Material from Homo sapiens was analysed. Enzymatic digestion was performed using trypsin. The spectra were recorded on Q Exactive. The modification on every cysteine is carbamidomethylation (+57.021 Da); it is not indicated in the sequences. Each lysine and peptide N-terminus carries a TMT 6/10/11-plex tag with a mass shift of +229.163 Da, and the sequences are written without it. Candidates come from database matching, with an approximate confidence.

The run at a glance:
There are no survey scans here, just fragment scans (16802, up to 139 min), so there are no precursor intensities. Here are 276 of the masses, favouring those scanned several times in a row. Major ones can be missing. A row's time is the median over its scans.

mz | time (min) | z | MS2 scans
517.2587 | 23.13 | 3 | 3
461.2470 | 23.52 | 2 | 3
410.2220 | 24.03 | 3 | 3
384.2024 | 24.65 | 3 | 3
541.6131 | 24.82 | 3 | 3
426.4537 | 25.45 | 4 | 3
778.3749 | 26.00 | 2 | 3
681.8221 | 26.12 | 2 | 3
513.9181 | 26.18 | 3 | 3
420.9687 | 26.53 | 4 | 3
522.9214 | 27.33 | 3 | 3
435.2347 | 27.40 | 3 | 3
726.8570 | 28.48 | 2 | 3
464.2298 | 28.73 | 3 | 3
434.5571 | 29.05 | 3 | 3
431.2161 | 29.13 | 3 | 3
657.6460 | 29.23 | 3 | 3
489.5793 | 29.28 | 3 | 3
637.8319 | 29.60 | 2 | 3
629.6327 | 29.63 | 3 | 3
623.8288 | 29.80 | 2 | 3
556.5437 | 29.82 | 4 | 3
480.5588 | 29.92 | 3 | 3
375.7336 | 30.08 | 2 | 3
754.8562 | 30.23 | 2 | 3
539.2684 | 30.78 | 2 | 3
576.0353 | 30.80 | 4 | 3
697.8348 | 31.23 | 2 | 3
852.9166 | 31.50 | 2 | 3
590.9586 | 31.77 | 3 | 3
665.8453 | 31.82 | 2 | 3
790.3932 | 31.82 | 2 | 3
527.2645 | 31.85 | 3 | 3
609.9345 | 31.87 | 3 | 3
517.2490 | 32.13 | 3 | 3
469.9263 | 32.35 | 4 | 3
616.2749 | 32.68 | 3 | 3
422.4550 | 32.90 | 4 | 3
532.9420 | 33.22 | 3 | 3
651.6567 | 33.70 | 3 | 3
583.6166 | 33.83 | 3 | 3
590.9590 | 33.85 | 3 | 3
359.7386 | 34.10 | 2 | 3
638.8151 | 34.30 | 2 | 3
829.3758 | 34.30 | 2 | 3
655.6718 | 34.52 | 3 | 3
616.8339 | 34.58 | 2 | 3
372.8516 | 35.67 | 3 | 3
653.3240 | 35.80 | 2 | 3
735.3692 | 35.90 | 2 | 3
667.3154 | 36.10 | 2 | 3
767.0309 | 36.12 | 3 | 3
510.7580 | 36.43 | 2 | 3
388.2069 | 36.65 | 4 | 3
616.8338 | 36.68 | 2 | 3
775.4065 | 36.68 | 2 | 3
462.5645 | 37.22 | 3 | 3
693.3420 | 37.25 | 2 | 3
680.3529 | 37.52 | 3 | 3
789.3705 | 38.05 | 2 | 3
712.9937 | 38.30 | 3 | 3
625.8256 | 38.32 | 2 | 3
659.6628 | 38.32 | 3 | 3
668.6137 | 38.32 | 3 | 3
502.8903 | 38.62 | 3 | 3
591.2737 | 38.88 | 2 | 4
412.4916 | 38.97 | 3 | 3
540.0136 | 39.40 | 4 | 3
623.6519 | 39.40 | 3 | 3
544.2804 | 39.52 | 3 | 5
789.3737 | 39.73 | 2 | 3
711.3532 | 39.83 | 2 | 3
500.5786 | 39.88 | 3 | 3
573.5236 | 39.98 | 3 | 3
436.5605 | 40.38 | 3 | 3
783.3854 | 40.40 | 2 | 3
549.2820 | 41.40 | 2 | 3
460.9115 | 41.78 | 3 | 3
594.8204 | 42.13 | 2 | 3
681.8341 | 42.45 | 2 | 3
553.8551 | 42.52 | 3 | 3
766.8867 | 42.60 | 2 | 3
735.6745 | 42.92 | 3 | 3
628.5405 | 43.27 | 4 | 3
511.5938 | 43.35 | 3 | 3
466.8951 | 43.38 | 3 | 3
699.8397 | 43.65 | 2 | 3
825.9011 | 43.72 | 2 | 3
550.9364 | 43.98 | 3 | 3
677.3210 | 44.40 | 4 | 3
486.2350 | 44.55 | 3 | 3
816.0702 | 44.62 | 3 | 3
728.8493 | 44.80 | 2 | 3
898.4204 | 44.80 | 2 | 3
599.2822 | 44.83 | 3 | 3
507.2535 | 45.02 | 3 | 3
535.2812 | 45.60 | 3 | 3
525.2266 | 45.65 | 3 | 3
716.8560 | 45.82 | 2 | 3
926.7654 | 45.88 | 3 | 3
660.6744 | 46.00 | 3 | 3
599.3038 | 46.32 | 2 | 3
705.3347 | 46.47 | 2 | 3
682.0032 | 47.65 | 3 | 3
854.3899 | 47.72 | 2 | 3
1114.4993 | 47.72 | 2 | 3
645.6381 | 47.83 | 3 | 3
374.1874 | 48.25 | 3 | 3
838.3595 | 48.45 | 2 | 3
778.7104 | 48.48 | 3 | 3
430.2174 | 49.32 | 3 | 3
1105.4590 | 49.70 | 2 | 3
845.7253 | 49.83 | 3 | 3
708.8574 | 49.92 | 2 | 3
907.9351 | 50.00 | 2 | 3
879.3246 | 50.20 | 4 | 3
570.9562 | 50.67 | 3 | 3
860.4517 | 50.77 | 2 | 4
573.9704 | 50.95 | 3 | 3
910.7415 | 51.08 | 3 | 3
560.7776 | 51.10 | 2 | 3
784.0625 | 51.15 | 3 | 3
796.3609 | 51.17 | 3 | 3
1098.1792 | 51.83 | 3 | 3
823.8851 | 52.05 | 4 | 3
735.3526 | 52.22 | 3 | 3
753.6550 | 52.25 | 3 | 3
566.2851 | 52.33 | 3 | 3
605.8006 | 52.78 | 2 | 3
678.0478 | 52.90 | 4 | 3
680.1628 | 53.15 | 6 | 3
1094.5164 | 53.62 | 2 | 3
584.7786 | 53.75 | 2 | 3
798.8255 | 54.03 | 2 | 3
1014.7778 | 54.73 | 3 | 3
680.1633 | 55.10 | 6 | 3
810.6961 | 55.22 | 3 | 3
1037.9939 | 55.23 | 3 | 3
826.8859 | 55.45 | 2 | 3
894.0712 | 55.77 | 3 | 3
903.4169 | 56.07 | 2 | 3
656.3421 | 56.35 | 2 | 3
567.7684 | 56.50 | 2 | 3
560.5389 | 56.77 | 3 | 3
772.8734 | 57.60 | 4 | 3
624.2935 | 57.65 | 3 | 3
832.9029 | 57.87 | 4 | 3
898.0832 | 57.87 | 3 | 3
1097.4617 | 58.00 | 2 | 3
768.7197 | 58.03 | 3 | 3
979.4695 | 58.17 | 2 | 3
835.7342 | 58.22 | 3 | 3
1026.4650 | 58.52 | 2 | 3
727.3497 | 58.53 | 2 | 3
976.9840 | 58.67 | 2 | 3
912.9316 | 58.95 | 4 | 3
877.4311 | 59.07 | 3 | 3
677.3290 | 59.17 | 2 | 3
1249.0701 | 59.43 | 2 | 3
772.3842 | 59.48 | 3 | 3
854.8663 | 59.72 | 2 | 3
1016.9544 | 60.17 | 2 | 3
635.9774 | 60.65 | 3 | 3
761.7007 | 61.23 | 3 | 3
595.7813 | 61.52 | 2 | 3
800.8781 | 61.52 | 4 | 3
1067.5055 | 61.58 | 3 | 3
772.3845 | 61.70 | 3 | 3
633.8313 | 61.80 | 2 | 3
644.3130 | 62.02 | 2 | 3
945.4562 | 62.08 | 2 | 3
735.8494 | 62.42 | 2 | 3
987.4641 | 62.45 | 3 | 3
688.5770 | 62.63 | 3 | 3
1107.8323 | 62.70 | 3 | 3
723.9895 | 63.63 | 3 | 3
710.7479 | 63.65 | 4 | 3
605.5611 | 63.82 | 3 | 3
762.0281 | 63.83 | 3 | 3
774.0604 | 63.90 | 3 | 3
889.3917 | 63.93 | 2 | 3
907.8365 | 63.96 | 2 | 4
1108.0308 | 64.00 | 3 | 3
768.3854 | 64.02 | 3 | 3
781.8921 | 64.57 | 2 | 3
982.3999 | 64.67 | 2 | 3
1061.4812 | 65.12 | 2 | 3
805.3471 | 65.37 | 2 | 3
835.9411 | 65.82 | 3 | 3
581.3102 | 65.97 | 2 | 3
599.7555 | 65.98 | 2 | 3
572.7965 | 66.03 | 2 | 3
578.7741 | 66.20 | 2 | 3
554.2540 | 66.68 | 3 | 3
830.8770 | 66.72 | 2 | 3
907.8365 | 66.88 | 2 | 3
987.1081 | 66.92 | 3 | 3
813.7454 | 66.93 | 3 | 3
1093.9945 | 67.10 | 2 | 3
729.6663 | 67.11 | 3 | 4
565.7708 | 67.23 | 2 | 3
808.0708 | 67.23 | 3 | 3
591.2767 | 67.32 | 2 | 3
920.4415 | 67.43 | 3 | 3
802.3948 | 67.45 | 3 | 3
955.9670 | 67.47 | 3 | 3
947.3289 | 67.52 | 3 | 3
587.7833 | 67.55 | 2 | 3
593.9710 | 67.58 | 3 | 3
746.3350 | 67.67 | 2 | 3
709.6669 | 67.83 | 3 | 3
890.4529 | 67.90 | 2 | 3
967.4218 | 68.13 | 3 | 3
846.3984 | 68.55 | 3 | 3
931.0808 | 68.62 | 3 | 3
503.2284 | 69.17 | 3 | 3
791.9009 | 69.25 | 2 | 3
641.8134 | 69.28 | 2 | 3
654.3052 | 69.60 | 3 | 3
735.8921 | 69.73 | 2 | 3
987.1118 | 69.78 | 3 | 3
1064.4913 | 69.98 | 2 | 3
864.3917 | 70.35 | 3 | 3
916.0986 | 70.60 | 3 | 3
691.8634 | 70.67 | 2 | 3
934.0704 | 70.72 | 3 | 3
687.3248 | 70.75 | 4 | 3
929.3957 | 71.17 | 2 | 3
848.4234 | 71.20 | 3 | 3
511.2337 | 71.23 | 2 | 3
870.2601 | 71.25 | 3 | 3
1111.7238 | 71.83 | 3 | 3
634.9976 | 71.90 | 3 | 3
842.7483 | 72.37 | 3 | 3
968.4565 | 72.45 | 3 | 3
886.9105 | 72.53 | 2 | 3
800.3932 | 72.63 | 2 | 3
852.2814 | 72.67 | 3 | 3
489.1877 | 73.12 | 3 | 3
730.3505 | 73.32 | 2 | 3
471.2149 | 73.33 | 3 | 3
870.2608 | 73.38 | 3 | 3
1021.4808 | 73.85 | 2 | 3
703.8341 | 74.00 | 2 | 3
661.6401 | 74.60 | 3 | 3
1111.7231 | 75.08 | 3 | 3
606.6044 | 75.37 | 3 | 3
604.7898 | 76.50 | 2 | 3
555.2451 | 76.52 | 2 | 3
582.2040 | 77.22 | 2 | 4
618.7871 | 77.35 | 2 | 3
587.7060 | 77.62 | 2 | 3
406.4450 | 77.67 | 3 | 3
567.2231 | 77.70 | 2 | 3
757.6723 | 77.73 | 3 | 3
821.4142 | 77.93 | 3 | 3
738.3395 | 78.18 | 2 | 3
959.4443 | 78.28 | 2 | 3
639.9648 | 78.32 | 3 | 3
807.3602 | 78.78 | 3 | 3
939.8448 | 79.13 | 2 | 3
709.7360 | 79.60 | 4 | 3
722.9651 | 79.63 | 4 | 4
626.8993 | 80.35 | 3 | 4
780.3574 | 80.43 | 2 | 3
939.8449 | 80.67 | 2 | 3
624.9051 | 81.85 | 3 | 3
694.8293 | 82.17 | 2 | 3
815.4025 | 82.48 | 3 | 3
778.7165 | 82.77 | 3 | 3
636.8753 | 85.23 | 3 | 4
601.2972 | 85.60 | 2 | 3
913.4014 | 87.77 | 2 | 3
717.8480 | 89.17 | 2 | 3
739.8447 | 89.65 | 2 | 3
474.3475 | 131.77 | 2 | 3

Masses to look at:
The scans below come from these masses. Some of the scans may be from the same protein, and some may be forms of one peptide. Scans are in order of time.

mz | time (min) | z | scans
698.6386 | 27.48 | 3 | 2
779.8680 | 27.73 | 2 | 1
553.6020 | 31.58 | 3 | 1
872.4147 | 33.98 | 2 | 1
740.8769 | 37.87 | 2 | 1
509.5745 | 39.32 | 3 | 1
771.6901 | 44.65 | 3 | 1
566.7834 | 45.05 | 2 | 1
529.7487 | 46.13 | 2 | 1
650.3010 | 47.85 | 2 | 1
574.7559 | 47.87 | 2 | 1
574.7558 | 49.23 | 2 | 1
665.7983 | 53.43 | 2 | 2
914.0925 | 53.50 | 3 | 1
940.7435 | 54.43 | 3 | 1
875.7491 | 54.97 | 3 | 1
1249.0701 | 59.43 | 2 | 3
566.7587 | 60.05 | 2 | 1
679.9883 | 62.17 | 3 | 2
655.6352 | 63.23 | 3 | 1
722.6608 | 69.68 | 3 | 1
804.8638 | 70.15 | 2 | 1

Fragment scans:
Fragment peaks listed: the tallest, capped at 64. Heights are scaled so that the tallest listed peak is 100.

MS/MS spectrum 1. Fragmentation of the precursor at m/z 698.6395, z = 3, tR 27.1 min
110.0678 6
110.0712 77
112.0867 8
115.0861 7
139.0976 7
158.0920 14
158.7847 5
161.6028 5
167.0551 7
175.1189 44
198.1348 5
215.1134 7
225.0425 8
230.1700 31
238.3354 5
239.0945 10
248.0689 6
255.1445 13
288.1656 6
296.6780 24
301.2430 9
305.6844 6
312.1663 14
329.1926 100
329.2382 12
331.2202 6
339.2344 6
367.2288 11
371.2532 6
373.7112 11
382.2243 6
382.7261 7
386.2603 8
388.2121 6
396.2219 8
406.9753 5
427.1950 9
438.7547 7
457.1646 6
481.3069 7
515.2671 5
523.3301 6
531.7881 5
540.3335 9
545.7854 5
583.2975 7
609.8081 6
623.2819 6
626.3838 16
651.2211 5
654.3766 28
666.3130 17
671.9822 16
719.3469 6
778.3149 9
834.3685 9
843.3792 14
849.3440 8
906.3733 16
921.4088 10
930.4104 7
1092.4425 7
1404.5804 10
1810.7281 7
Fragment assignments:
- 175.1189: y1
- 329.1926: y3
- 778.3149: y7
- 849.3440: y8
- 906.3733: y9
- 1092.4425: y11
- 1404.5804: y15
- 367.2288: b1
- 523.3301: b2
- 623.2819: b10(2+)
- 158.0920: y1-NH3
- 255.1445: y2-NH3
- 312.1663: y3-NH3
- 427.1950: y4-NH3
- 296.6780: b3-H3PO4(2+)
- 545.7854: b9-H3PO4(2+)
- 609.8081: b11-H3PO4(2+)
- 834.3685: b15-H3PO4(2+)
- 339.2344: a1
- 248.0689: internal-SC
- 110.0712: immonium H
- 112.0867: immonium R-NH3
- 230.1700: tag ion
Rank 1: HRS(+79.97)PSGAGEGASCSDGPR
Confidence in the match: high, 95%
Source protein: G protein-regulated inducer of neurite outgrowth 1 (GPRIN1, Q7Z2K8)

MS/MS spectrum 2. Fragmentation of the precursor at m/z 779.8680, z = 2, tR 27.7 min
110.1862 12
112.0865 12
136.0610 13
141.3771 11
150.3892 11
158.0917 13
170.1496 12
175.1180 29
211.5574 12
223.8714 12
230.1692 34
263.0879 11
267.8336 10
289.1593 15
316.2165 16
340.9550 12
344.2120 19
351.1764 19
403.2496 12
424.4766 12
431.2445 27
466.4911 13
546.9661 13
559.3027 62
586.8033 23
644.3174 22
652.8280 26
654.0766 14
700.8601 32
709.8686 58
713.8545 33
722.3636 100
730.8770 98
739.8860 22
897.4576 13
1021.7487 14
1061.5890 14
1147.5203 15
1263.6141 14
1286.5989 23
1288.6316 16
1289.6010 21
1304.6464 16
Fragment assignments:
- 175.1180: y1
- 289.1593: y2
- 344.2120: b1
- 431.2445: b2
- 559.3027: b3
- 158.0917: y1-NH3
- 586.8033: b8-H3PO4(2+)
- 316.2165: a1
- 403.2496: a2
- 730.8770: prec-H3PO4(2+)
- 112.0865: immonium R-NH3
- 230.1692: tag ion
Rank 1: NSQPNRYT(+79.97)NR
Confidence in the match: high, 95%
Source protein: Cyclin-dependent kinase 9 (CDK9, P50750)

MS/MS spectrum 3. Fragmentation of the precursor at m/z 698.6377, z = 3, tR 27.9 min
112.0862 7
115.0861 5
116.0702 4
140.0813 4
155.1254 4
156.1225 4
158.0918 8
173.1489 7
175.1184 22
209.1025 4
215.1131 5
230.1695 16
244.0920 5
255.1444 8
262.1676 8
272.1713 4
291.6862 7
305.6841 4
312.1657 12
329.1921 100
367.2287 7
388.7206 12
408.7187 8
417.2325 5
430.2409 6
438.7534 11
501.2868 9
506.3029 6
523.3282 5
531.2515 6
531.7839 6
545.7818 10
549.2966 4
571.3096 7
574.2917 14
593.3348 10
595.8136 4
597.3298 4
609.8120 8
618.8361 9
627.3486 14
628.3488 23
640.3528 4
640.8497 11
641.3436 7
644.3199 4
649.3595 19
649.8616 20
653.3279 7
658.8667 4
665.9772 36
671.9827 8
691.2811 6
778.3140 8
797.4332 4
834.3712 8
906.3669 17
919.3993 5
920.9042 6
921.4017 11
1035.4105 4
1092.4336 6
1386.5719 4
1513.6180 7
Same precursor as scan 1. A modification may sit on another residue here, which would move the fragments between the two sites. Recurring here: scan 1's b1, b2, y1, y3, y7, y9 and y11.
Fragment assignments:
- 175.1184: y1
- 272.1713: y2
- 329.1921: y3
- 531.2515: y5
- 691.2811: y6
- 778.3140: y7
- 906.3669: y9
- 1035.4105: y10
- 1092.4336: y11
- 367.2287: b1
- 523.3282: b2
- 262.1676: b2(2+)
- 305.6841: b3(2+)
- 158.0918: y1-NH3
- 255.1444: y2-NH3
- 312.1657: y3-NH3
- 1386.5719: y15-H3PO4
- 506.3029: b2-NH3
- 593.3348: b3-NH3
- 388.7206: b5-H3PO4(2+)
- 417.2325: b6-H3PO4(2+)
- 545.7818: b9-H3PO4(2+)
- 574.2917: b10-H3PO4(2+)
- 609.8120: b11-H3PO4(2+)
- 653.3279: b12-H3PO4(2+)
- 834.3712: b15-H3PO4(2+)
- 665.9772: prec-H3PO4(3+)
- 244.0920: internal-GEG
- 112.0862: immonium R-NH3
- 230.1695: tag ion
Rank 1: HRSPS(+79.97)GAGEGASCSDGPR
Confidence in the match: very high, 98%
Source protein: G protein-regulated inducer of neurite outgrowth 1 (GPRIN1, Q7Z2K8)

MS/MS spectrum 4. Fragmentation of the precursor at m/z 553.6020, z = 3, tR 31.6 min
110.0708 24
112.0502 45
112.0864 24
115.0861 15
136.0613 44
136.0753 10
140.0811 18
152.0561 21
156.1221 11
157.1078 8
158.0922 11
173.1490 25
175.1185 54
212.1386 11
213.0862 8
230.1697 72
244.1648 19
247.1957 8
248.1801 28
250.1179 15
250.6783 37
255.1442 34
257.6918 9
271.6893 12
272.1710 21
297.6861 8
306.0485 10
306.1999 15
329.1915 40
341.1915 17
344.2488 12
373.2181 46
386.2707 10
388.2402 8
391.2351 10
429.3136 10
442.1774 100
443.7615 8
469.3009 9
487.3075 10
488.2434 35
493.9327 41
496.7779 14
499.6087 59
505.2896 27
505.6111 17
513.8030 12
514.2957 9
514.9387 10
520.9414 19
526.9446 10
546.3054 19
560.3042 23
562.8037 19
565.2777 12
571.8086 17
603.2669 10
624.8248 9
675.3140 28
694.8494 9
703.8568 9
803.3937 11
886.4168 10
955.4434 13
Fragment assignments:
- 175.1185: y1
- 272.1710: y2
- 373.2181: y3
- 488.2434: y4
- 603.2669: y5
- 803.3937: y7
- 386.2707: b1
- 271.6893: b2(2+)
- 157.1078: y1-H2O
- 158.0922: y1-NH3
- 255.1442: y2-NH3
- 306.1999: b3-H3PO4(2+)
- 520.9414: prec-H3PO4(3+)
- 112.0864: immonium R-NH3
- 230.1697: tag ion
Rank 1: RRS(+79.97)M(+15.99)SIDDTPR
Confidence in the match: very high, 98%
Source protein: Dedicator of cytokinesis protein 7 (DOCK7, Q96N67)

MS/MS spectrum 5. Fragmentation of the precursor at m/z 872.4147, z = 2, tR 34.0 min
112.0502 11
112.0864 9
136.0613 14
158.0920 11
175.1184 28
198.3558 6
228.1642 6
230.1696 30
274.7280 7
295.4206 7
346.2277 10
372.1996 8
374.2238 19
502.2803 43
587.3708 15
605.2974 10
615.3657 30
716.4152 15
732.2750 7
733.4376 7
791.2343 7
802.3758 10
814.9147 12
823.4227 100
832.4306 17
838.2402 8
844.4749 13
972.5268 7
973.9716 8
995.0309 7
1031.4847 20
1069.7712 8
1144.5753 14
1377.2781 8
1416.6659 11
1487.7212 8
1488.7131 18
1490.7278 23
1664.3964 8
Fragment assignments:
- 175.1184: y1
- 605.2974: y5
- 374.2238: b2
- 502.2803: b3
- 615.3657: b4
- 716.4152: b5
- 844.4749: b6
- 972.5268: b7
- 158.0920: y1-NH3
- 372.1996: y3-H2O
- 802.3758: y7-H3PO4
- 1031.4847: y9-H3PO4
- 1144.5753: y10-H3PO4
- 346.2277: a2
- 587.3708: a4
- 823.4227: prec-H3PO4(2+)
- 112.0864: immonium R-NH3
- 230.1696: tag ion
Rank 1: GSQITQQS(+79.97)TNQSR
Confidence in the match: moderate, 70%
Other possibilities: GSQITQQSTNQS(+79.97)R - very low, 25%
These differ only in where the modification sits.
Source protein: Cyclin-dependent kinase 9 (CDK9, P50750)

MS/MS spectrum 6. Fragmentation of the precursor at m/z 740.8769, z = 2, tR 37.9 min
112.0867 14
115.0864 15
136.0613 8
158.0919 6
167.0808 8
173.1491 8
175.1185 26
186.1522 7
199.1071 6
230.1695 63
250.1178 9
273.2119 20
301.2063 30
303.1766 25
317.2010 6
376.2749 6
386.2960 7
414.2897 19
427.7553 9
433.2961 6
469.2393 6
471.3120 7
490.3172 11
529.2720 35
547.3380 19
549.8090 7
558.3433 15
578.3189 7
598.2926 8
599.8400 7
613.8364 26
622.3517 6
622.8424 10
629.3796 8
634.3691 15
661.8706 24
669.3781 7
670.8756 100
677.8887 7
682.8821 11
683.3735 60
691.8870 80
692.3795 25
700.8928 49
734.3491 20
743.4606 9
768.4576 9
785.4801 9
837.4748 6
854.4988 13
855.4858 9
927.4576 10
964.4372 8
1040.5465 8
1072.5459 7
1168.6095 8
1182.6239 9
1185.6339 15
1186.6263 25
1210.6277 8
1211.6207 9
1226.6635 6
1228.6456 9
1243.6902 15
Fragment assignments:
- 175.1185: y1
- 303.1766: y3
- 529.2720: y5
- 301.2063: b1
- 414.2897: b2
- 471.3120: b3
- 558.3433: b4
- 629.3796: b5
- 785.4801: b6
- 158.0919: y1-NH3
- 598.2926: y6-H3PO4
- 768.4576: b6-NH3
- 854.4988: b7-H3PO4
- 427.7553: b7-H3PO4(2+)
- 273.2119: a1
- 386.2960: a2
- 691.8870: prec-H3PO4(2+)
- 112.0867: immonium R-NH3
- 230.1695: tag ion
Rank 1: ALGSARS(+79.97)PEGAR
Confidence in the match: very high, 99%
Source protein: G protein-regulated inducer of neurite outgrowth 1 (GPRIN1, Q7Z2K8)

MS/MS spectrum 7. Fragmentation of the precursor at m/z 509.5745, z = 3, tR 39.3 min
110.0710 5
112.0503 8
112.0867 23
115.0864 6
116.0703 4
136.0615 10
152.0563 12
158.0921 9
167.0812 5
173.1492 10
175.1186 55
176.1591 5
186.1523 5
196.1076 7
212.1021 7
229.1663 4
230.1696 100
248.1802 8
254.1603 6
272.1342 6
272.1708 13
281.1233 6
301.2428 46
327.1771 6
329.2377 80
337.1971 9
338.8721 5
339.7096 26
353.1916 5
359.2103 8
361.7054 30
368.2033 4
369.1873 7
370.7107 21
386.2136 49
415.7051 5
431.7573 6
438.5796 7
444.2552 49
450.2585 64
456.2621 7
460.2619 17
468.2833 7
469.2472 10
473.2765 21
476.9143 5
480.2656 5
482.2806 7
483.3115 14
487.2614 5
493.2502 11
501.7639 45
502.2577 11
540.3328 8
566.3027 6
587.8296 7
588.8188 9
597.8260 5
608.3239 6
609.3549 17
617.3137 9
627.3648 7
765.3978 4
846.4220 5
Fragment assignments:
- 175.1186: y1
- 386.2136: y3
- 329.2377: b1
- 483.3115: b3
- 540.3328: b4
- 158.0921: y1-NH3
- 272.1342: y2-NH3
- 368.2033: y3-H2O
- 369.1873: y3-NH3
- 469.2472: y4-H3PO4
- 361.7054: y6-H3PO4(2+)
- 609.3549: b5-H3PO4
- 431.7573: b7-H3PO4(2+)
- 301.2428: a1
- 476.9143: prec-H3PO4(3+)
- 212.1021: internal-PGG
- 112.0867: immonium R-NH3
- 230.1696: tag ion
Rank 1: VPGGS(+79.97)PRT(+79.97)PNR
Confidence in the match: very high, 99%
Source protein: Cytoplasmic dynein 1 light intermediate chain 1 (DYNC1LI1, Q9Y6G9)

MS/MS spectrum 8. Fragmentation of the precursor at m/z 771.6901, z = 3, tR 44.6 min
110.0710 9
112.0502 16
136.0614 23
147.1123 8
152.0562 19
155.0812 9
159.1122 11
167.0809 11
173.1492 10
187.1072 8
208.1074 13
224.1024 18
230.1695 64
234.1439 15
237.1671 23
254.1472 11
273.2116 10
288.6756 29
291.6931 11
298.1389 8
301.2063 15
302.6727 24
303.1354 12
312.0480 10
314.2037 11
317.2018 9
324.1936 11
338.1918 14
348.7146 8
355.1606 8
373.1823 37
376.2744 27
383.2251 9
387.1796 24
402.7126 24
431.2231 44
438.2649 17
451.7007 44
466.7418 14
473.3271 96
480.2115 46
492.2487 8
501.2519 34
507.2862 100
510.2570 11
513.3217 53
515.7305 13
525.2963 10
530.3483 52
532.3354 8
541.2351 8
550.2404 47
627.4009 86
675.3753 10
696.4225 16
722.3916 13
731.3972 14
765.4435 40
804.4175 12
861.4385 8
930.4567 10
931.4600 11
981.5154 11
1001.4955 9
Fragment assignments:
- 376.2744: y1
- 473.3271: y2
- 237.1671: y2(2+)
- 530.3483: y3
- 627.4009: y4
- 314.2037: y4(2+)
- 301.2063: b1
- 438.2649: b2
- 303.1354: b3(2+)
- 387.1796: b5(2+)
- 451.7007: b6(2+)
- 480.2115: b7(2+)
- 515.7305: b8(2+)
- 513.3217: y3-NH3
- 696.4225: y5-H3PO4
- 348.7146: y5-H3PO4(2+)
- 507.2862: b3-H3PO4
- 254.1472: b3-H3PO4(2+)
- 302.6727: b4-H3PO4(2+)
- 675.3753: b5-H3PO4
- 338.1918: b5-H3PO4(2+)
- 804.4175: b6-H3PO4
- 402.7126: b6-H3PO4(2+)
- 861.4385: b7-H3PO4
- 431.2231: b7-H3PO4(2+)
- 466.7418: b8-H3PO4(2+)
- 510.2570: b9-H3PO4(2+)
- 550.2404: b9-H2O(2+)
- 273.2116: a1
- 155.0812: internal-PG
- 159.1122: internal-SV-CO
- 187.1072: internal-SV
- 298.1389: internal-PAE
- 355.1606: internal-PAEG
- 110.0710: immonium H
- 230.1695: tag ion
Rank 1: AHS(+79.97)PAEGASVESSS(+79.97)PGPK
Confidence in the match: high, 90%
Other possibilities: AHS(+79.97)PAEGASVES(+79.97)SSPGPK - very low, 5%
These differ only in where the modification sits.
Source protein: Folliculin (FLCN, Q8NFG4)

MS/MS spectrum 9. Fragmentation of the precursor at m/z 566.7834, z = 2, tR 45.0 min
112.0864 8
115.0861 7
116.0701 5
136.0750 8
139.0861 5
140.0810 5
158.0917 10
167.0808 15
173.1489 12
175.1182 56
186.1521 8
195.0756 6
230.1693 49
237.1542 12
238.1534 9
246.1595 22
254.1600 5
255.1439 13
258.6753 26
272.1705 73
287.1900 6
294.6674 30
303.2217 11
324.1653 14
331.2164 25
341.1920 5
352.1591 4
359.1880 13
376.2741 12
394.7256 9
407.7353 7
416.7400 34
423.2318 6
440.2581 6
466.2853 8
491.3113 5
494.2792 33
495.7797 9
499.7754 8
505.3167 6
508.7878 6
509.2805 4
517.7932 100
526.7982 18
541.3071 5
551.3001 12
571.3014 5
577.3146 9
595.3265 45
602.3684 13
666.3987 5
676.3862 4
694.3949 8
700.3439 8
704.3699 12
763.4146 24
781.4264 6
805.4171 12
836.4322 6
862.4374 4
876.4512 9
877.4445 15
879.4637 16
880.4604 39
Fragment assignments:
- 175.1182: y1
- 272.1705: y2
- 331.2164: b1
- 494.2792: b2
- 595.3265: b3
- 694.3949: b4
- 158.0917: y1-NH3
- 254.1600: y2-H2O
- 255.1439: y2-NH3
- 341.1920: y3-H3PO4
- 440.2581: y4-H3PO4
- 541.3071: y5-H3PO4
- 704.3699: y6-H3PO4
- 577.3146: b3-H2O
- 676.3862: b4-H2O
- 763.4146: b5-H3PO4
- 303.2217: a1
- 466.2853: a2
- 666.3987: a4
- 517.7932: prec-H3PO4(2+)
- 112.0864: immonium R-NH3
- 136.0750: immonium Y
- 230.1693: tag ion
Rank 1: TYTVS(+79.97)PR
Confidence in the match: very high, 99%
Source protein: G protein-regulated inducer of neurite outgrowth 1 (GPRIN1, Q7Z2K8)

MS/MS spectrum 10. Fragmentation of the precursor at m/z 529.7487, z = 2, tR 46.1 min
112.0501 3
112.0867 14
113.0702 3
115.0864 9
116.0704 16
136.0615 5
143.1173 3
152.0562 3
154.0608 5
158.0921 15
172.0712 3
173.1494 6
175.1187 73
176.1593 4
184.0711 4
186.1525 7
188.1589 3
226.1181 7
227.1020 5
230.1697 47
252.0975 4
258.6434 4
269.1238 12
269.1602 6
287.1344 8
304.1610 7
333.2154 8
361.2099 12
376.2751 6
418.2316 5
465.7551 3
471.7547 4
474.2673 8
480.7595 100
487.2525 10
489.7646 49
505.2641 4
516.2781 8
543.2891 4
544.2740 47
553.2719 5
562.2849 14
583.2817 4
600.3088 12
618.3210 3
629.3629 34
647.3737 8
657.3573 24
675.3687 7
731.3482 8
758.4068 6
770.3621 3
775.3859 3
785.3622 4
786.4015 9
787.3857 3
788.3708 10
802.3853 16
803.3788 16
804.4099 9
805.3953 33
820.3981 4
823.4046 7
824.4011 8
Fragment assignments:
- 175.1187: y1
- 304.1610: y2
- 474.2673: y4
- 361.2099: b1
- 418.2316: b2
- 158.0921: y1-NH3
- 287.1344: y2-NH3
- 543.2891: y5-H3PO4
- 600.3088: y6-H3PO4
- 487.2525: b3-H3PO4
- 544.2740: b4-H3PO4
- 657.3573: b5-H3PO4
- 786.4015: b6-H3PO4
- 333.2154: a1
- 480.7595: prec-H3PO4(2+)
- 112.0867: immonium R-NH3
- 230.1697: tag ion
Rank 1: MGS(+79.97)GIER
Confidence in the match: very high, 99%
Source protein: Heterogeneous nuclear ribonucleoprotein M (HNRNPM, P52272)

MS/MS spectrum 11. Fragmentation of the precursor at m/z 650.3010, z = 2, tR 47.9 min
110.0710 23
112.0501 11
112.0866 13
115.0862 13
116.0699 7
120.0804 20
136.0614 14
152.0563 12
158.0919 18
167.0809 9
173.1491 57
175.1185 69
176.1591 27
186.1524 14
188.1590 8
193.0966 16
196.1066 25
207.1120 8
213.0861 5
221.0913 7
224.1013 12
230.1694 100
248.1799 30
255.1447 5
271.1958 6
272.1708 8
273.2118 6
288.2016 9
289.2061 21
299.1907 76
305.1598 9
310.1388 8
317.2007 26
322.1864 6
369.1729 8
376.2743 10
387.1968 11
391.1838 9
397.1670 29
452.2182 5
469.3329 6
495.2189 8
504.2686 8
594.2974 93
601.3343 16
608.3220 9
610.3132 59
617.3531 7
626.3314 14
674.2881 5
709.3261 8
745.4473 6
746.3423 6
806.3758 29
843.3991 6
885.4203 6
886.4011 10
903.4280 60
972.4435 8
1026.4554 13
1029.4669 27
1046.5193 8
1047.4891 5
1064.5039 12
Fragment assignments:
- 175.1185: y1
- 322.1864: y2
- 594.2974: y5
- 709.3261: y6
- 806.3758: y7
- 903.4280: y8
- 452.2182: y8(2+)
- 397.1670: b1
- 158.0919: y1-NH3
- 305.1598: y2-NH3
- 885.4203: y8-H2O
- 886.4011: y8-NH3
- 608.3220: b4-H3PO4
- 369.1729: a1
- 310.1388: internal-PPD
- 495.2189: internal-PPDGQ
- 112.0866: immonium R-NH3
- 120.0804: immonium F
- 230.1694: tag ion
Rank 1: S(+79.97)PPDGQSFR
Confidence in the match: very high, 99%
Source protein: SH3 domain-binding protein 2 (SH3BP2, P78314)

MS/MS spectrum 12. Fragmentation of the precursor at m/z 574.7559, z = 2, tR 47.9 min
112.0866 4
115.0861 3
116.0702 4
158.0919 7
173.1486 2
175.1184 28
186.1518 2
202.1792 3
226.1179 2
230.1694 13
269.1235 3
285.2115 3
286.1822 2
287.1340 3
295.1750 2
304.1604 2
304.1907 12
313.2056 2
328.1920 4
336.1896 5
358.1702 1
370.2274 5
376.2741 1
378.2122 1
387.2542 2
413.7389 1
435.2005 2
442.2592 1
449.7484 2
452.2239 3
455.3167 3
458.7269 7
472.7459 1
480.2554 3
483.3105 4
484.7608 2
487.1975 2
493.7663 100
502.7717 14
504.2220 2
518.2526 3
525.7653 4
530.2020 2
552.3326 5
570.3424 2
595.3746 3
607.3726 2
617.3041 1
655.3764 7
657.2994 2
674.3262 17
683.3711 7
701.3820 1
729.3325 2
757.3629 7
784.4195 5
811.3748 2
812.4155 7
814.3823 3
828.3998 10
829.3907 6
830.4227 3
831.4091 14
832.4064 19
Fragment assignments:
- 175.1184: y1
- 304.1604: y2
- 435.2005: y3
- 158.0919: y1-NH3
- 287.1340: y2-NH3
- 504.2220: y4-H3PO4
- 617.3041: y5-H3PO4
- 674.3262: y6-H3PO4
- 370.2274: b2-CH4SO
- 483.3105: b3-CH4SO
- 525.7653: prec-H3PO4(2+)
- 112.0866: immonium R-NH3
- 230.1694: tag ion
Rank 1: M(+15.99)GLS(+79.97)MER
Confidence in the match: very high, 99%
Source protein: Heterogeneous nuclear ribonucleoprotein M (HNRNPM, P52272)

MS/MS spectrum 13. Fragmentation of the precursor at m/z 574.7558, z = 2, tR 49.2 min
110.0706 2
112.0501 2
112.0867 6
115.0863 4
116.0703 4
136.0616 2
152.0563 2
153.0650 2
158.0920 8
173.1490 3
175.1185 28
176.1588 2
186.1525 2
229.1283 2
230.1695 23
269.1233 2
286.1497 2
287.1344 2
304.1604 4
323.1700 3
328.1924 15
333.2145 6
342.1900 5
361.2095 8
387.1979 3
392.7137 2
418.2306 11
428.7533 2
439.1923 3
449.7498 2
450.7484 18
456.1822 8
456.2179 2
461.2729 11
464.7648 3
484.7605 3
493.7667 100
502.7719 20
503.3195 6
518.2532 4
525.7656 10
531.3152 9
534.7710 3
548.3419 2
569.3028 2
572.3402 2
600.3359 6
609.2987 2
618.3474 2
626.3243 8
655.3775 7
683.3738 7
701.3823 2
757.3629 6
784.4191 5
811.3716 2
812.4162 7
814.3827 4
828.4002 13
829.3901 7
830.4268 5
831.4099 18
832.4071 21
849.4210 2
Fragment assignments:
- 175.1185: y1
- 304.1604: y2
- 361.2095: b1
- 418.2306: b2
- 531.3152: b3
- 158.0920: y1-NH3
- 286.1497: y2-H2O
- 287.1344: y2-NH3
- 387.1979: y3-CH4SO
- 600.3359: b4-H3PO4
- 333.2145: a1
- 503.3195: a3
- 525.7656: prec-H3PO4(2+)
- 112.0867: immonium R-NH3
- 230.1695: tag ion
Rank 1: MGLS(+79.97)M(+15.99)ER
Confidence in the match: very high, 99%
Source protein: Heterogeneous nuclear ribonucleoprotein M (HNRNPM, P52272)

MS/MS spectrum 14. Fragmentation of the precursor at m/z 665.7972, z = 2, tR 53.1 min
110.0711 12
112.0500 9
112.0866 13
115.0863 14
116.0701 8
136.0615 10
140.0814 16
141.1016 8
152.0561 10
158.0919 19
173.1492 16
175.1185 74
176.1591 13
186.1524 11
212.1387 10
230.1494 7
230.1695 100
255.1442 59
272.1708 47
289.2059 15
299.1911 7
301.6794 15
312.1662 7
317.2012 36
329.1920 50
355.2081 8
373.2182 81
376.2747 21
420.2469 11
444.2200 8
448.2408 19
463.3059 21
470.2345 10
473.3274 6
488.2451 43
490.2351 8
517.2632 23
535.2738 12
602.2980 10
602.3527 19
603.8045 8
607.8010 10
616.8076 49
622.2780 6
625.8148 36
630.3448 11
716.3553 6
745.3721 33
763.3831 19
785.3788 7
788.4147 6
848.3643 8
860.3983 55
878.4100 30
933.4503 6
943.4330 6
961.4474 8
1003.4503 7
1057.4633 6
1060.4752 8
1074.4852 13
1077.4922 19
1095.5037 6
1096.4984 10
Compared with scan 4, the neutral mass is about 328.20 Da lighter. Recurring here: that scan's y1, y2, y3 and y4.
Fragment assignments:
- 175.1185: y1
- 272.1708: y2
- 373.2182: y3
- 488.2451: y4
- 716.3553: y6
- 317.2012: b1
- 448.2408: b2
- 158.0919: y1-NH3
- 255.1442: y2-NH3
- 355.2081: y3-H2O
- 470.2345: y4-H2O
- 785.3788: y7-H3PO4
- 517.2632: b3-H3PO4
- 630.3448: b4-H3PO4
- 745.3721: b5-H3PO4
- 860.3983: b6-H3PO4
- 961.4474: b7-H3PO4
- 289.2059: a1
- 420.2469: a2
- 616.8076: prec-H3PO4(2+)
- 112.0866: immonium R-NH3
- 230.1695: tag ion
Rank 1: SMS(+79.97)IDDTPR
Confidence in the match: high, 95%
Source protein: Dedicator of cytokinesis protein 7 (DOCK7, Q96N67)

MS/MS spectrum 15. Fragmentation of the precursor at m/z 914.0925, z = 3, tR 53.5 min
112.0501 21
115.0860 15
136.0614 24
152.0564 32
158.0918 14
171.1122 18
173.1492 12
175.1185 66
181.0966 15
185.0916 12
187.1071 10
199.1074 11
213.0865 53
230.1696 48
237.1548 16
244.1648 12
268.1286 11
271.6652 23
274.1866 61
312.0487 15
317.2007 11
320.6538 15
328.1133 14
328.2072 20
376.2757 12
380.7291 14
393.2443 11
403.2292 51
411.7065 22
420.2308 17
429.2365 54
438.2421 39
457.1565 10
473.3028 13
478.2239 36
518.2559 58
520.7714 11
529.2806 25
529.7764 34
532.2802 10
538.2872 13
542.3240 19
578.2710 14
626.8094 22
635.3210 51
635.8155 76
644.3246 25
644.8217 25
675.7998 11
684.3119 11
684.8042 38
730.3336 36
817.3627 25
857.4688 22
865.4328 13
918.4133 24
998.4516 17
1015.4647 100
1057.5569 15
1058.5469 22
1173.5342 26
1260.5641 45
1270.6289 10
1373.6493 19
Fragment assignments:
- 175.1185: y1
- 274.1866: y2
- 403.2292: y3
- 518.2559: y4
- 730.3336: y6
- 817.3627: y7
- 918.4133: y8
- 1015.4647: y9
- 1173.5342: y11
- 1260.5641: y12
- 1373.6493: y13
- 317.2007: b1
- 473.3028: b2
- 237.1548: b2(2+)
- 320.6538: b3(2+)
- 578.2710: b8(2+)
- 684.3119: b10(2+)
- 158.0918: y1-NH3
- 542.3240: b3-H3PO4
- 271.6652: b3-H3PO4(2+)
- 328.2072: b4-H3PO4(2+)
- 411.7065: b5-H2O(2+)
- 1057.5569: b8-H3PO4
- 529.2806: b8-H3PO4(2+)
- 635.3210: b10-H3PO4(2+)
- 675.7998: b10-NH3(2+)
- 171.1122: internal-TP-CO
- 181.0966: internal-TP-H2O
- 185.0916: internal-SP
- 199.1074: internal-TP
- 213.0865: internal-PD
- 328.1133: internal-PDD
- 457.1565: internal-PDDE
- 230.1696: tag ion
Rank 1: SRS(+79.97)LSNSNPDISGTPTSPDDEVR
Confidence in the match: high, 95%
Source protein: Dedicator of cytokinesis protein 7 (DOCK7, Q96N67)

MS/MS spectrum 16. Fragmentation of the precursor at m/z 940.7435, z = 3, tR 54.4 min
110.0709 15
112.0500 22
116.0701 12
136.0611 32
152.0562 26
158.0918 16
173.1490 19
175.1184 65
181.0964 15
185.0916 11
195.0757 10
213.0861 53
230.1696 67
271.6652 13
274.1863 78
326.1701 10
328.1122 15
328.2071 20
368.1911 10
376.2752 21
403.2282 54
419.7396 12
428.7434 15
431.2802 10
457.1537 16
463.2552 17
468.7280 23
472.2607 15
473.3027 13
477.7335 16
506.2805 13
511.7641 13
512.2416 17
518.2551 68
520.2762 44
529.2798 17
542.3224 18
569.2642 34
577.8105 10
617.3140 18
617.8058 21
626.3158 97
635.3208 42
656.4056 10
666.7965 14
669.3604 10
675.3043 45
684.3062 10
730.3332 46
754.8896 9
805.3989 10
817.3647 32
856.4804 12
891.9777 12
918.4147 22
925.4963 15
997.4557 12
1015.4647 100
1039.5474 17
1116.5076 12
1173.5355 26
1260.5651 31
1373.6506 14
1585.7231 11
Compared with scan 15, this peptide measures about 79.95 Da heavier. The peaks in common include scan 15's y4, y6, y7, y8, y9, y11, y12 and y13.
Fragment assignments:
- 175.1184: y1
- 274.1863: y2
- 403.2282: y3
- 518.2551: y4
- 730.3332: y6
- 817.3647: y7
- 918.4147: y8
- 1015.4647: y9
- 1116.5076: y10
- 1173.5355: y11
- 1260.5651: y12
- 1373.6506: y13
- 1585.7231: y15
- 473.3027: b2
- 477.7335: b6(2+)
- 158.0918: y1-NH3
- 997.4557: y9-H2O
- 542.3224: b3-H3PO4
- 271.6652: b3-H3PO4(2+)
- 328.2071: b4-H3PO4(2+)
- 368.1911: b4-H2O(2+)
- 856.4804: b6-H3PO4
- 428.7434: b6-H3PO4(2+)
- 468.7280: b6-H2O(2+)
- 512.2416: b7-H3PO4(2+)
- 569.2642: b8-H3PO4(2+)
- 675.3043: b10-H3PO4(2+)
- 185.0916: internal-SP
- 213.0861: internal-PD
- 326.1701: internal-PDI
- 328.1122: internal-PDD
- 457.1537: internal-PDDE
- 230.1696: tag ion
Rank 1: SRS(+79.97)LSNS(+79.97)NPDISGTPTSPDDEVR
Confidence in the match: high, 85%
Other possibilities: S(+79.97)RSLSNS(+79.97)NPDISGTPTSPDDEVR - very low, 10%
These differ only in where the modification sits.
Source protein: Dedicator of cytokinesis protein 7 (DOCK7, Q96N67)

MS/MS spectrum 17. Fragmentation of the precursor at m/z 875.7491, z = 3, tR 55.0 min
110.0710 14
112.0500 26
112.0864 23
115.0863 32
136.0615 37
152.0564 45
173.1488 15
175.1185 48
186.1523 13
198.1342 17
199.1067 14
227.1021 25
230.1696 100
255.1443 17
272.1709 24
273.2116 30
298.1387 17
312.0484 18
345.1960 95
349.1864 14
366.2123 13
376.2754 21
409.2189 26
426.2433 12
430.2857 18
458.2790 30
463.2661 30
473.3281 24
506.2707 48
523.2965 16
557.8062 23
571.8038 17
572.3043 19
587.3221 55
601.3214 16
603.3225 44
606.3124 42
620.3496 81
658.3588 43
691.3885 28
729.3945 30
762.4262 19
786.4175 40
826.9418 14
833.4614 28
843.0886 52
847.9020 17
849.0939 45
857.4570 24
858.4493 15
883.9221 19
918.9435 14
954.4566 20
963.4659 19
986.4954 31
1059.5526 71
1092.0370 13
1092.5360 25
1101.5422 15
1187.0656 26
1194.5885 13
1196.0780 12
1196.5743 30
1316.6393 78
Fragment assignments:
- 175.1185: y1
- 272.1709: y2
- 426.2433: y4
- 523.2965: y5
- 620.3496: y6
- 691.3885: y7
- 762.4262: y8
- 833.4614: y9
- 1059.5526: y11
- 1316.6393: y13
- 345.1960: b1
- 458.2790: b2
- 587.3221: b3
- 658.3588: b4
- 729.3945: b5
- 786.4175: b6
- 857.4570: b7
- 986.4954: b8
- 571.8038: b9(2+)
- 255.1443: y2-NH3
- 409.2189: y4-NH3
- 506.2707: y5-NH3
- 603.3225: y6-NH3
- 1092.0370: y22-H3PO4(2+)
- 606.3124: b10-H3PO4(2+)
- 847.9020: b14-H3PO4(2+)
- 918.9435: b16-H3PO4(2+)
- 954.4566: b17-H3PO4(2+)
- 430.2857: a2
- 843.0886: prec-H3PO4(3+)
- 199.1067: internal-PE-CO
- 227.1021: internal-PE
- 298.1387: internal-PEA
- 349.1864: internal-PPPG
- 112.0864: immonium R-NH3
- 230.1696: tag ion
- 572.3043: b9(2+)+i
- 1092.5360: y22-H3PO4(2+)+i
Rank 1: DLEAAGAERS(+79.97)PCPEAAAPPPGPR
Confidence in the match: very high, 99%
Source protein: G protein-regulated inducer of neurite outgrowth 1 (GPRIN1, Q7Z2K8)

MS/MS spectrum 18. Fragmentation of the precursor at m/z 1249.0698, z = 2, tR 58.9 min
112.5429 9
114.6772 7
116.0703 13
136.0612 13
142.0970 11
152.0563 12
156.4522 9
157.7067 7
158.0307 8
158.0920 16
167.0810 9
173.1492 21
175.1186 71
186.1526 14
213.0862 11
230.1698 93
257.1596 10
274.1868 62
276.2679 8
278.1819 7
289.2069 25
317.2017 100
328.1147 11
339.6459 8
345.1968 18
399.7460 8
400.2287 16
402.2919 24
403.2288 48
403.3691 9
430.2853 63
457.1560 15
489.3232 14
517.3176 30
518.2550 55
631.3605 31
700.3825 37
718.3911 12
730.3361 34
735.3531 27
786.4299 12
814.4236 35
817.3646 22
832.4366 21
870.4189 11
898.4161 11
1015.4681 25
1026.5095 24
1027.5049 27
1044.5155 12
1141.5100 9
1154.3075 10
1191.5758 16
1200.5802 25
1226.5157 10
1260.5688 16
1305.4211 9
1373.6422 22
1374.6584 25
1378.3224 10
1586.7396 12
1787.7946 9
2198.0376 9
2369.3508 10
Relative to scan 15, the neutral mass is about 243.13 Da lighter. Recurring here: that scan's b1, y1, y2, y3, y4, y6, y7 and y9.
Fragment assignments:
- 175.1186: y1
- 274.1868: y2
- 403.2288: y3
- 518.2550: y4
- 730.3361: y6
- 817.3646: y7
- 1015.4681: y9
- 317.2017: b1
- 430.2853: b2
- 517.3176: b3
- 631.3605: b4
- 718.3911: b5
- 832.4366: b6
- 1044.5155: b8
- 158.0920: y1-NH3
- 257.1596: y2-NH3
- 700.3825: b5-H2O
- 814.4236: b6-H2O
- 1026.5095: b8-H2O
- 289.2069: a1
- 402.2919: a2
- 489.3232: a3
- 213.0862: internal-PD
- 328.1147: internal-PDD
- 457.1560: internal-PDDE
- 230.1698: tag ion
- 1027.5049: b8-H2O+i
Rank 1: SLSNSNPDISGT(+79.97)PTSPDDEVR
Confidence in the match: low, 50%
Other possibilities: SLSNSNPDIS(+79.97)GTPTSPDDEVR - low, 40%
These differ only in where the modification sits.
Source protein: Dedicator of cytokinesis protein 7 (DOCK7, Q96N67)

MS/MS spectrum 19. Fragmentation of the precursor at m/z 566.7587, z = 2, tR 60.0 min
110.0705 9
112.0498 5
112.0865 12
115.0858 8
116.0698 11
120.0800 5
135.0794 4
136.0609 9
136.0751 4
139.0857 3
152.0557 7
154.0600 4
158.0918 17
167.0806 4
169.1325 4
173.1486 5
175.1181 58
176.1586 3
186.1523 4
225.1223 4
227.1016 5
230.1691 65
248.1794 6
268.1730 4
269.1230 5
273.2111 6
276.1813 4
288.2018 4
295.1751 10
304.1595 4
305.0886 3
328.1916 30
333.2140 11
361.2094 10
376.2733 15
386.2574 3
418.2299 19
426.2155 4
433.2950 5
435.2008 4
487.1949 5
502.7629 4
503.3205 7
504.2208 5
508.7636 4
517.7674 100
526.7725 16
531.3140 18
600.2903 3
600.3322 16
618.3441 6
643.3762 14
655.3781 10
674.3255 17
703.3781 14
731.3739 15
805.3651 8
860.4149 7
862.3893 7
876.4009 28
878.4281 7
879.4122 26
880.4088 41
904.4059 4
Against scan 13, this peptide measures about 15.99 Da lighter. The peaks in common include scan 13's b1, b2, b3, y1 and y2.
Fragment assignments:
- 175.1181: y1
- 304.1595: y2
- 435.2008: y3
- 361.2094: b1
- 418.2299: b2
- 531.3140: b3
- 158.0918: y1-NH3
- 504.2208: y4-H3PO4
- 674.3255: y6-H3PO4
- 600.3322: b4-H3PO4
- 731.3739: b5-H3PO4
- 860.4149: b6-H3PO4
- 333.2140: a1
- 503.3205: a3
- 517.7674: prec-H3PO4(2+)
- 112.0865: immonium R-NH3
- 230.1691: tag ion
Rank 1: MGLS(+79.97)MER
Confidence in the match: very high, 99%
Source protein: Heterogeneous nuclear ribonucleoprotein M (HNRNPM, P52272)

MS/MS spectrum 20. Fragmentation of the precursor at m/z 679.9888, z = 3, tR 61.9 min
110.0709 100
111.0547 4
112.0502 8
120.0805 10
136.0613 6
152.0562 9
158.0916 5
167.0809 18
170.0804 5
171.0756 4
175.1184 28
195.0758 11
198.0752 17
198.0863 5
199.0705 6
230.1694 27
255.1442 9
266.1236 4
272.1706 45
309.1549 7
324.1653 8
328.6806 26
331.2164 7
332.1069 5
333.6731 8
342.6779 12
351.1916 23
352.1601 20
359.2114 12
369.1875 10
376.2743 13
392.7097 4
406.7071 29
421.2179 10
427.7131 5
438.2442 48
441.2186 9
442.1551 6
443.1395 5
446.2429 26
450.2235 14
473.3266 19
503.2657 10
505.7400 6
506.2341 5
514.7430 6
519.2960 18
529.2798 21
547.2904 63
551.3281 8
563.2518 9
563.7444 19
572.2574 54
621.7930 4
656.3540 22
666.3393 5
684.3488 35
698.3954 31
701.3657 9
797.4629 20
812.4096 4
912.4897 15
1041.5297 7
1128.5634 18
Fragment assignments:
- 175.1184: y1
- 272.1706: y2
- 505.7400: y8(2+)
- 359.2114: b1
- 446.2429: b2
- 547.2904: b3
- 684.3488: b4
- 342.6779: b4(2+)
- 812.4096: b5
- 406.7071: b5(2+)
- 450.2235: b6(2+)
- 514.7430: b7(2+)
- 572.2574: b8(2+)
- 621.7930: b9(2+)
- 158.0916: y1-NH3
- 255.1442: y2-NH3
- 438.2442: y4-H3PO4
- 551.3281: y5-H3PO4
- 698.3954: y6-H3PO4
- 797.4629: y7-H3PO4
- 912.4897: y8-H3PO4
- 1041.5297: y9-H3PO4
- 1128.5634: y10-H3PO4
- 529.2798: b3-H2O
- 666.3393: b4-H2O
- 333.6731: b4-H2O(2+)
- 441.2186: b6-H2O(2+)
- 506.2341: b7-NH3(2+)
- 563.2518: b8-H2O(2+)
- 563.7444: b8-NH3(2+)
- 331.2164: a1
- 519.2960: a3
- 656.3540: a4
- 266.1236: internal-HQ
- 332.1069: internal-SED
- 110.0709: immonium H
- 120.0805: immonium F
- 230.1694: tag ion
Rank 1: ESTHQSEDVFLPS(+79.97)PR
Confidence in the match: very high, 99%
Source protein: Rho GTPase-activating protein 5 (ARHGAP5, Q13017)

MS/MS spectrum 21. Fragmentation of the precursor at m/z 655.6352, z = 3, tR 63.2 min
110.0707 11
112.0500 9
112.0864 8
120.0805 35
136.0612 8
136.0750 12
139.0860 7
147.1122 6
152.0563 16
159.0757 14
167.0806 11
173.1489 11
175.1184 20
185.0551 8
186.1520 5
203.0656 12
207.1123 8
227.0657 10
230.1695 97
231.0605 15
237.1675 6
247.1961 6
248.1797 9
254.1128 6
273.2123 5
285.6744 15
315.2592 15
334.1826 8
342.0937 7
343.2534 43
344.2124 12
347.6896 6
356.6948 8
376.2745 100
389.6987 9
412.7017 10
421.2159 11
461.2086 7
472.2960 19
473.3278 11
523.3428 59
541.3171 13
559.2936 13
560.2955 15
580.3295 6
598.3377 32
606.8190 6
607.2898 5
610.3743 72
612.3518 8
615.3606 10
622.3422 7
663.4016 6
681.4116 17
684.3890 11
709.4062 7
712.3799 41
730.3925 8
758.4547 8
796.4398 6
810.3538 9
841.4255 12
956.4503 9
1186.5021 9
Fragment assignments:
- 376.2745: y1
- 523.3428: y2
- 610.3743: y3
- 681.4116: y4
- 796.4398: y5
- 343.2534: b1
- 472.2960: b2
- 810.3538: b5
- 663.4016: y4-H2O
- 541.3171: b3-H3PO4
- 598.3377: b4-H3PO4
- 712.3799: b5-H3PO4
- 841.4255: b6-H3PO4
- 956.4503: b7-H3PO4
- 1186.5021: b9-H3PO4
- 315.2592: a1
- 159.0757: internal-AS
- 203.0656: internal-DD-CO
- 231.0605: internal-DD
- 120.0805: immonium F
- 230.1695: tag ion
Rank 1: IES(+79.97)GNEDDDASFK
Confidence in the match: very high, 99%
Source protein: Eukaryotic translation initiation factor 5B (EIF5B, O60841)

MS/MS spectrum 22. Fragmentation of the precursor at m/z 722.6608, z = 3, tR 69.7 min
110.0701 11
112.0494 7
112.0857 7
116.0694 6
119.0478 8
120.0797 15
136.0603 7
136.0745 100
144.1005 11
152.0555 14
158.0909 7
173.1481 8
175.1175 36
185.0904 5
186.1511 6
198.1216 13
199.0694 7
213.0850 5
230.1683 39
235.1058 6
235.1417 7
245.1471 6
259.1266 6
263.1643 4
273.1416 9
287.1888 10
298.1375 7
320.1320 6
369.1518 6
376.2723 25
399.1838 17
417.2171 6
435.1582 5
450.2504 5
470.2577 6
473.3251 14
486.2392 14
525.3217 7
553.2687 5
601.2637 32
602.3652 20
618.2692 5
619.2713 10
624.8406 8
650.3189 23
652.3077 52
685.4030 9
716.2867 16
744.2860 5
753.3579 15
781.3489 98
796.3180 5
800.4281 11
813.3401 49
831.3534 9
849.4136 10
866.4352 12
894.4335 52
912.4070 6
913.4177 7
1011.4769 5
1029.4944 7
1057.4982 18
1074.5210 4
Fragment assignments:
- 175.1175: y1
- 417.2171: y3
- 287.1888: b1
- 450.2504: b2
- 652.3077: b4
- 781.3489: b5
- 894.4335: b6
- 1057.4982: b7
- 158.0909: y1-NH3
- 486.2392: y4-H3PO4
- 601.2637: y5-H3PO4
- 716.2867: y6-H3PO4
- 813.3401: y7-H3PO4
- 912.4070: y8-H3PO4
- 1011.4769: y9-H3PO4
- 753.3579: a5
- 866.4352: a6
- 1029.4944: a7
- 185.0904: internal-PD-CO
- 213.0850: internal-PD
- 112.0857: immonium R-NH3
- 136.0745: immonium Y
- 230.1683: tag ion
Rank 1: GYSDEIYVVPDDS(+79.97)QNR
Confidence in the match: very high, 99%
Source protein: Rho GTPase-activating protein 5 (ARHGAP5, Q13017)

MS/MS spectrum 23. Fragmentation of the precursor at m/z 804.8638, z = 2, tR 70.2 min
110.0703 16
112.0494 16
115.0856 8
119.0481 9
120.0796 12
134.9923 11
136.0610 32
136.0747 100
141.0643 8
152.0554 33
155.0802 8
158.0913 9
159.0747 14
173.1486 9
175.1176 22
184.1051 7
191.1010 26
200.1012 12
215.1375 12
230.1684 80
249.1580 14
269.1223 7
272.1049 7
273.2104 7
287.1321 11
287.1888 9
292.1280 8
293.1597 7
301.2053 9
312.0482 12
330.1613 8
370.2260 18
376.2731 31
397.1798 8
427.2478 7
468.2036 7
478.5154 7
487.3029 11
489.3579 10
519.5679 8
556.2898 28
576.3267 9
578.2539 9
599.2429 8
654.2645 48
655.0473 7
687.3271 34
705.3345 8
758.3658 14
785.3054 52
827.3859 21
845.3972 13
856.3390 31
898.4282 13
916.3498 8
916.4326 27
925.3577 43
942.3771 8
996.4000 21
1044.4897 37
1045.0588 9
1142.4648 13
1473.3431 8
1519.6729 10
Fragment assignments:
- 191.1010: y2
- 301.2053: b1
- 468.2036: b2
- 654.2645: b4
- 785.3054: b5
- 856.3390: b6
- 1142.4648: b9
- 370.2260: b2-H3PO4
- 427.2478: b3-H3PO4
- 556.2898: b4-H3PO4
- 687.3271: b5-H3PO4
- 758.3658: b6-H3PO4
- 845.3972: b7-H3PO4
- 925.3577: b7-H2O
- 916.4326: b8-H3PO4
- 996.4000: b8-H2O
- 1044.4897: b9-H3PO4
- 273.2104: a1
- 141.0643: internal-AS-H2O
- 159.0747: internal-AS
- 200.1012: internal-AQ
- 215.1375: internal-IT
- 269.1223: internal-SAQ-H2O
- 287.1321: internal-SAQ
- 292.1280: internal-QY
- 136.0747: immonium Y
- 230.1684: tag ion
Rank 1: AS(+79.97)GEMASAQYITA
Confidence in the match: very high, 99%
Source protein: Ubiquitin carboxyl-terminal hydrolase 14 (USP14, P54578)

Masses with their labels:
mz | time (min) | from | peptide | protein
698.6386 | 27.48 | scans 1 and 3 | HRSPS(+79.97)GAGEGASCSDGPR | GPRIN1
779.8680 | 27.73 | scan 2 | NSQPNRYT(+79.97)NR | CDK9
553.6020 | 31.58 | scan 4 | RRS(+79.97)M(+15.99)SIDDTPR | DOCK7
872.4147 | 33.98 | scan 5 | GSQITQQS(+79.97)TNQSR (site uncertain) | CDK9
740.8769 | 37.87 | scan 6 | ALGSARS(+79.97)PEGAR | GPRIN1
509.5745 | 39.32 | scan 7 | VPGGS(+79.97)PRT(+79.97)PNR | DYNC1LI1
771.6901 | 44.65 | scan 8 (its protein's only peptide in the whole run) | AHS(+79.97)PAEGASVESSS(+79.97)PGPK (site uncertain) | FLCN (rests on one peptide)
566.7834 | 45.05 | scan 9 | TYTVS(+79.97)PR | GPRIN1
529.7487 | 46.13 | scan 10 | MGS(+79.97)GIER | HNRNPM
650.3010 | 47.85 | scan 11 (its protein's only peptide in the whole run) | S(+79.97)PPDGQSFR | SH3BP2 (rests on one peptide)
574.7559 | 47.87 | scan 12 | M(+15.99)GLS(+79.97)MER | HNRNPM
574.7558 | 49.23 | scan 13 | MGLS(+79.97)M(+15.99)ER | HNRNPM
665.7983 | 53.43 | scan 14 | SMS(+79.97)IDDTPR | DOCK7
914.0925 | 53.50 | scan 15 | SRS(+79.97)LSNSNPDISGTPTSPDDEVR | DOCK7
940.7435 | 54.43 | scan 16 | SRS(+79.97)LSNS(+79.97)NPDISGTPTSPDDEVR (site uncertain) | DOCK7
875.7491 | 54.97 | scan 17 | DLEAAGAERS(+79.97)PCPEAAAPPPGPR | GPRIN1
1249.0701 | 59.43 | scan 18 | SLSNSNPDISGT(+79.97)PTSPDDEVR (site uncertain) | DOCK7
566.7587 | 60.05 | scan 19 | MGLS(+79.97)MER | HNRNPM
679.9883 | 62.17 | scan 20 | ESTHQSEDVFLPS(+79.97)PR | ARHGAP5
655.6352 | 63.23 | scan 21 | IES(+79.97)GNEDDDASFK | EIF5B
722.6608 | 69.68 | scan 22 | GYSDEIYVVPDDS(+79.97)QNR | ARHGAP5
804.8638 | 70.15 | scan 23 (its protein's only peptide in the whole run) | AS(+79.97)GEMASAQYITA | USP14 (rests on one peptide)

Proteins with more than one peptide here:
- Scans 1, 3, 6, 9 and 17: 4 peptides of G protein-regulated inducer of neurite outgrowth 1 (GPRIN1, Q7Z2K8). These scans cover residues 71-88, 225-231, 731-742 and 767-789 of its 1008 residues.
- Scans 2 and 5: 2 peptides of Cyclin-dependent kinase 9 (CDK9, P50750). These scans cover residues 179-188 and 346-358 of its 372 residues.
- Scans 4, 14, 15, 16 and 18: 4 peptides of Dedicator of cytokinesis protein 7 (DOCK7, Q96N67). These scans cover residues 178-188 and 894-916 of its 2140 residues.
- Scans 10, 12, 13 and 19: 2 peptides of Heterogeneous nuclear ribonucleoprotein M (HNRNPM, P52272). These scans cover residues 450-456 and 525-531 of its 730 residues.
- Scans 20 and 22: 2 peptides of Rho GTPase-activating protein 5 (ARHGAP5, Q13017). These scans cover residues 956-970 and 1103-1118 of its 1502 residues.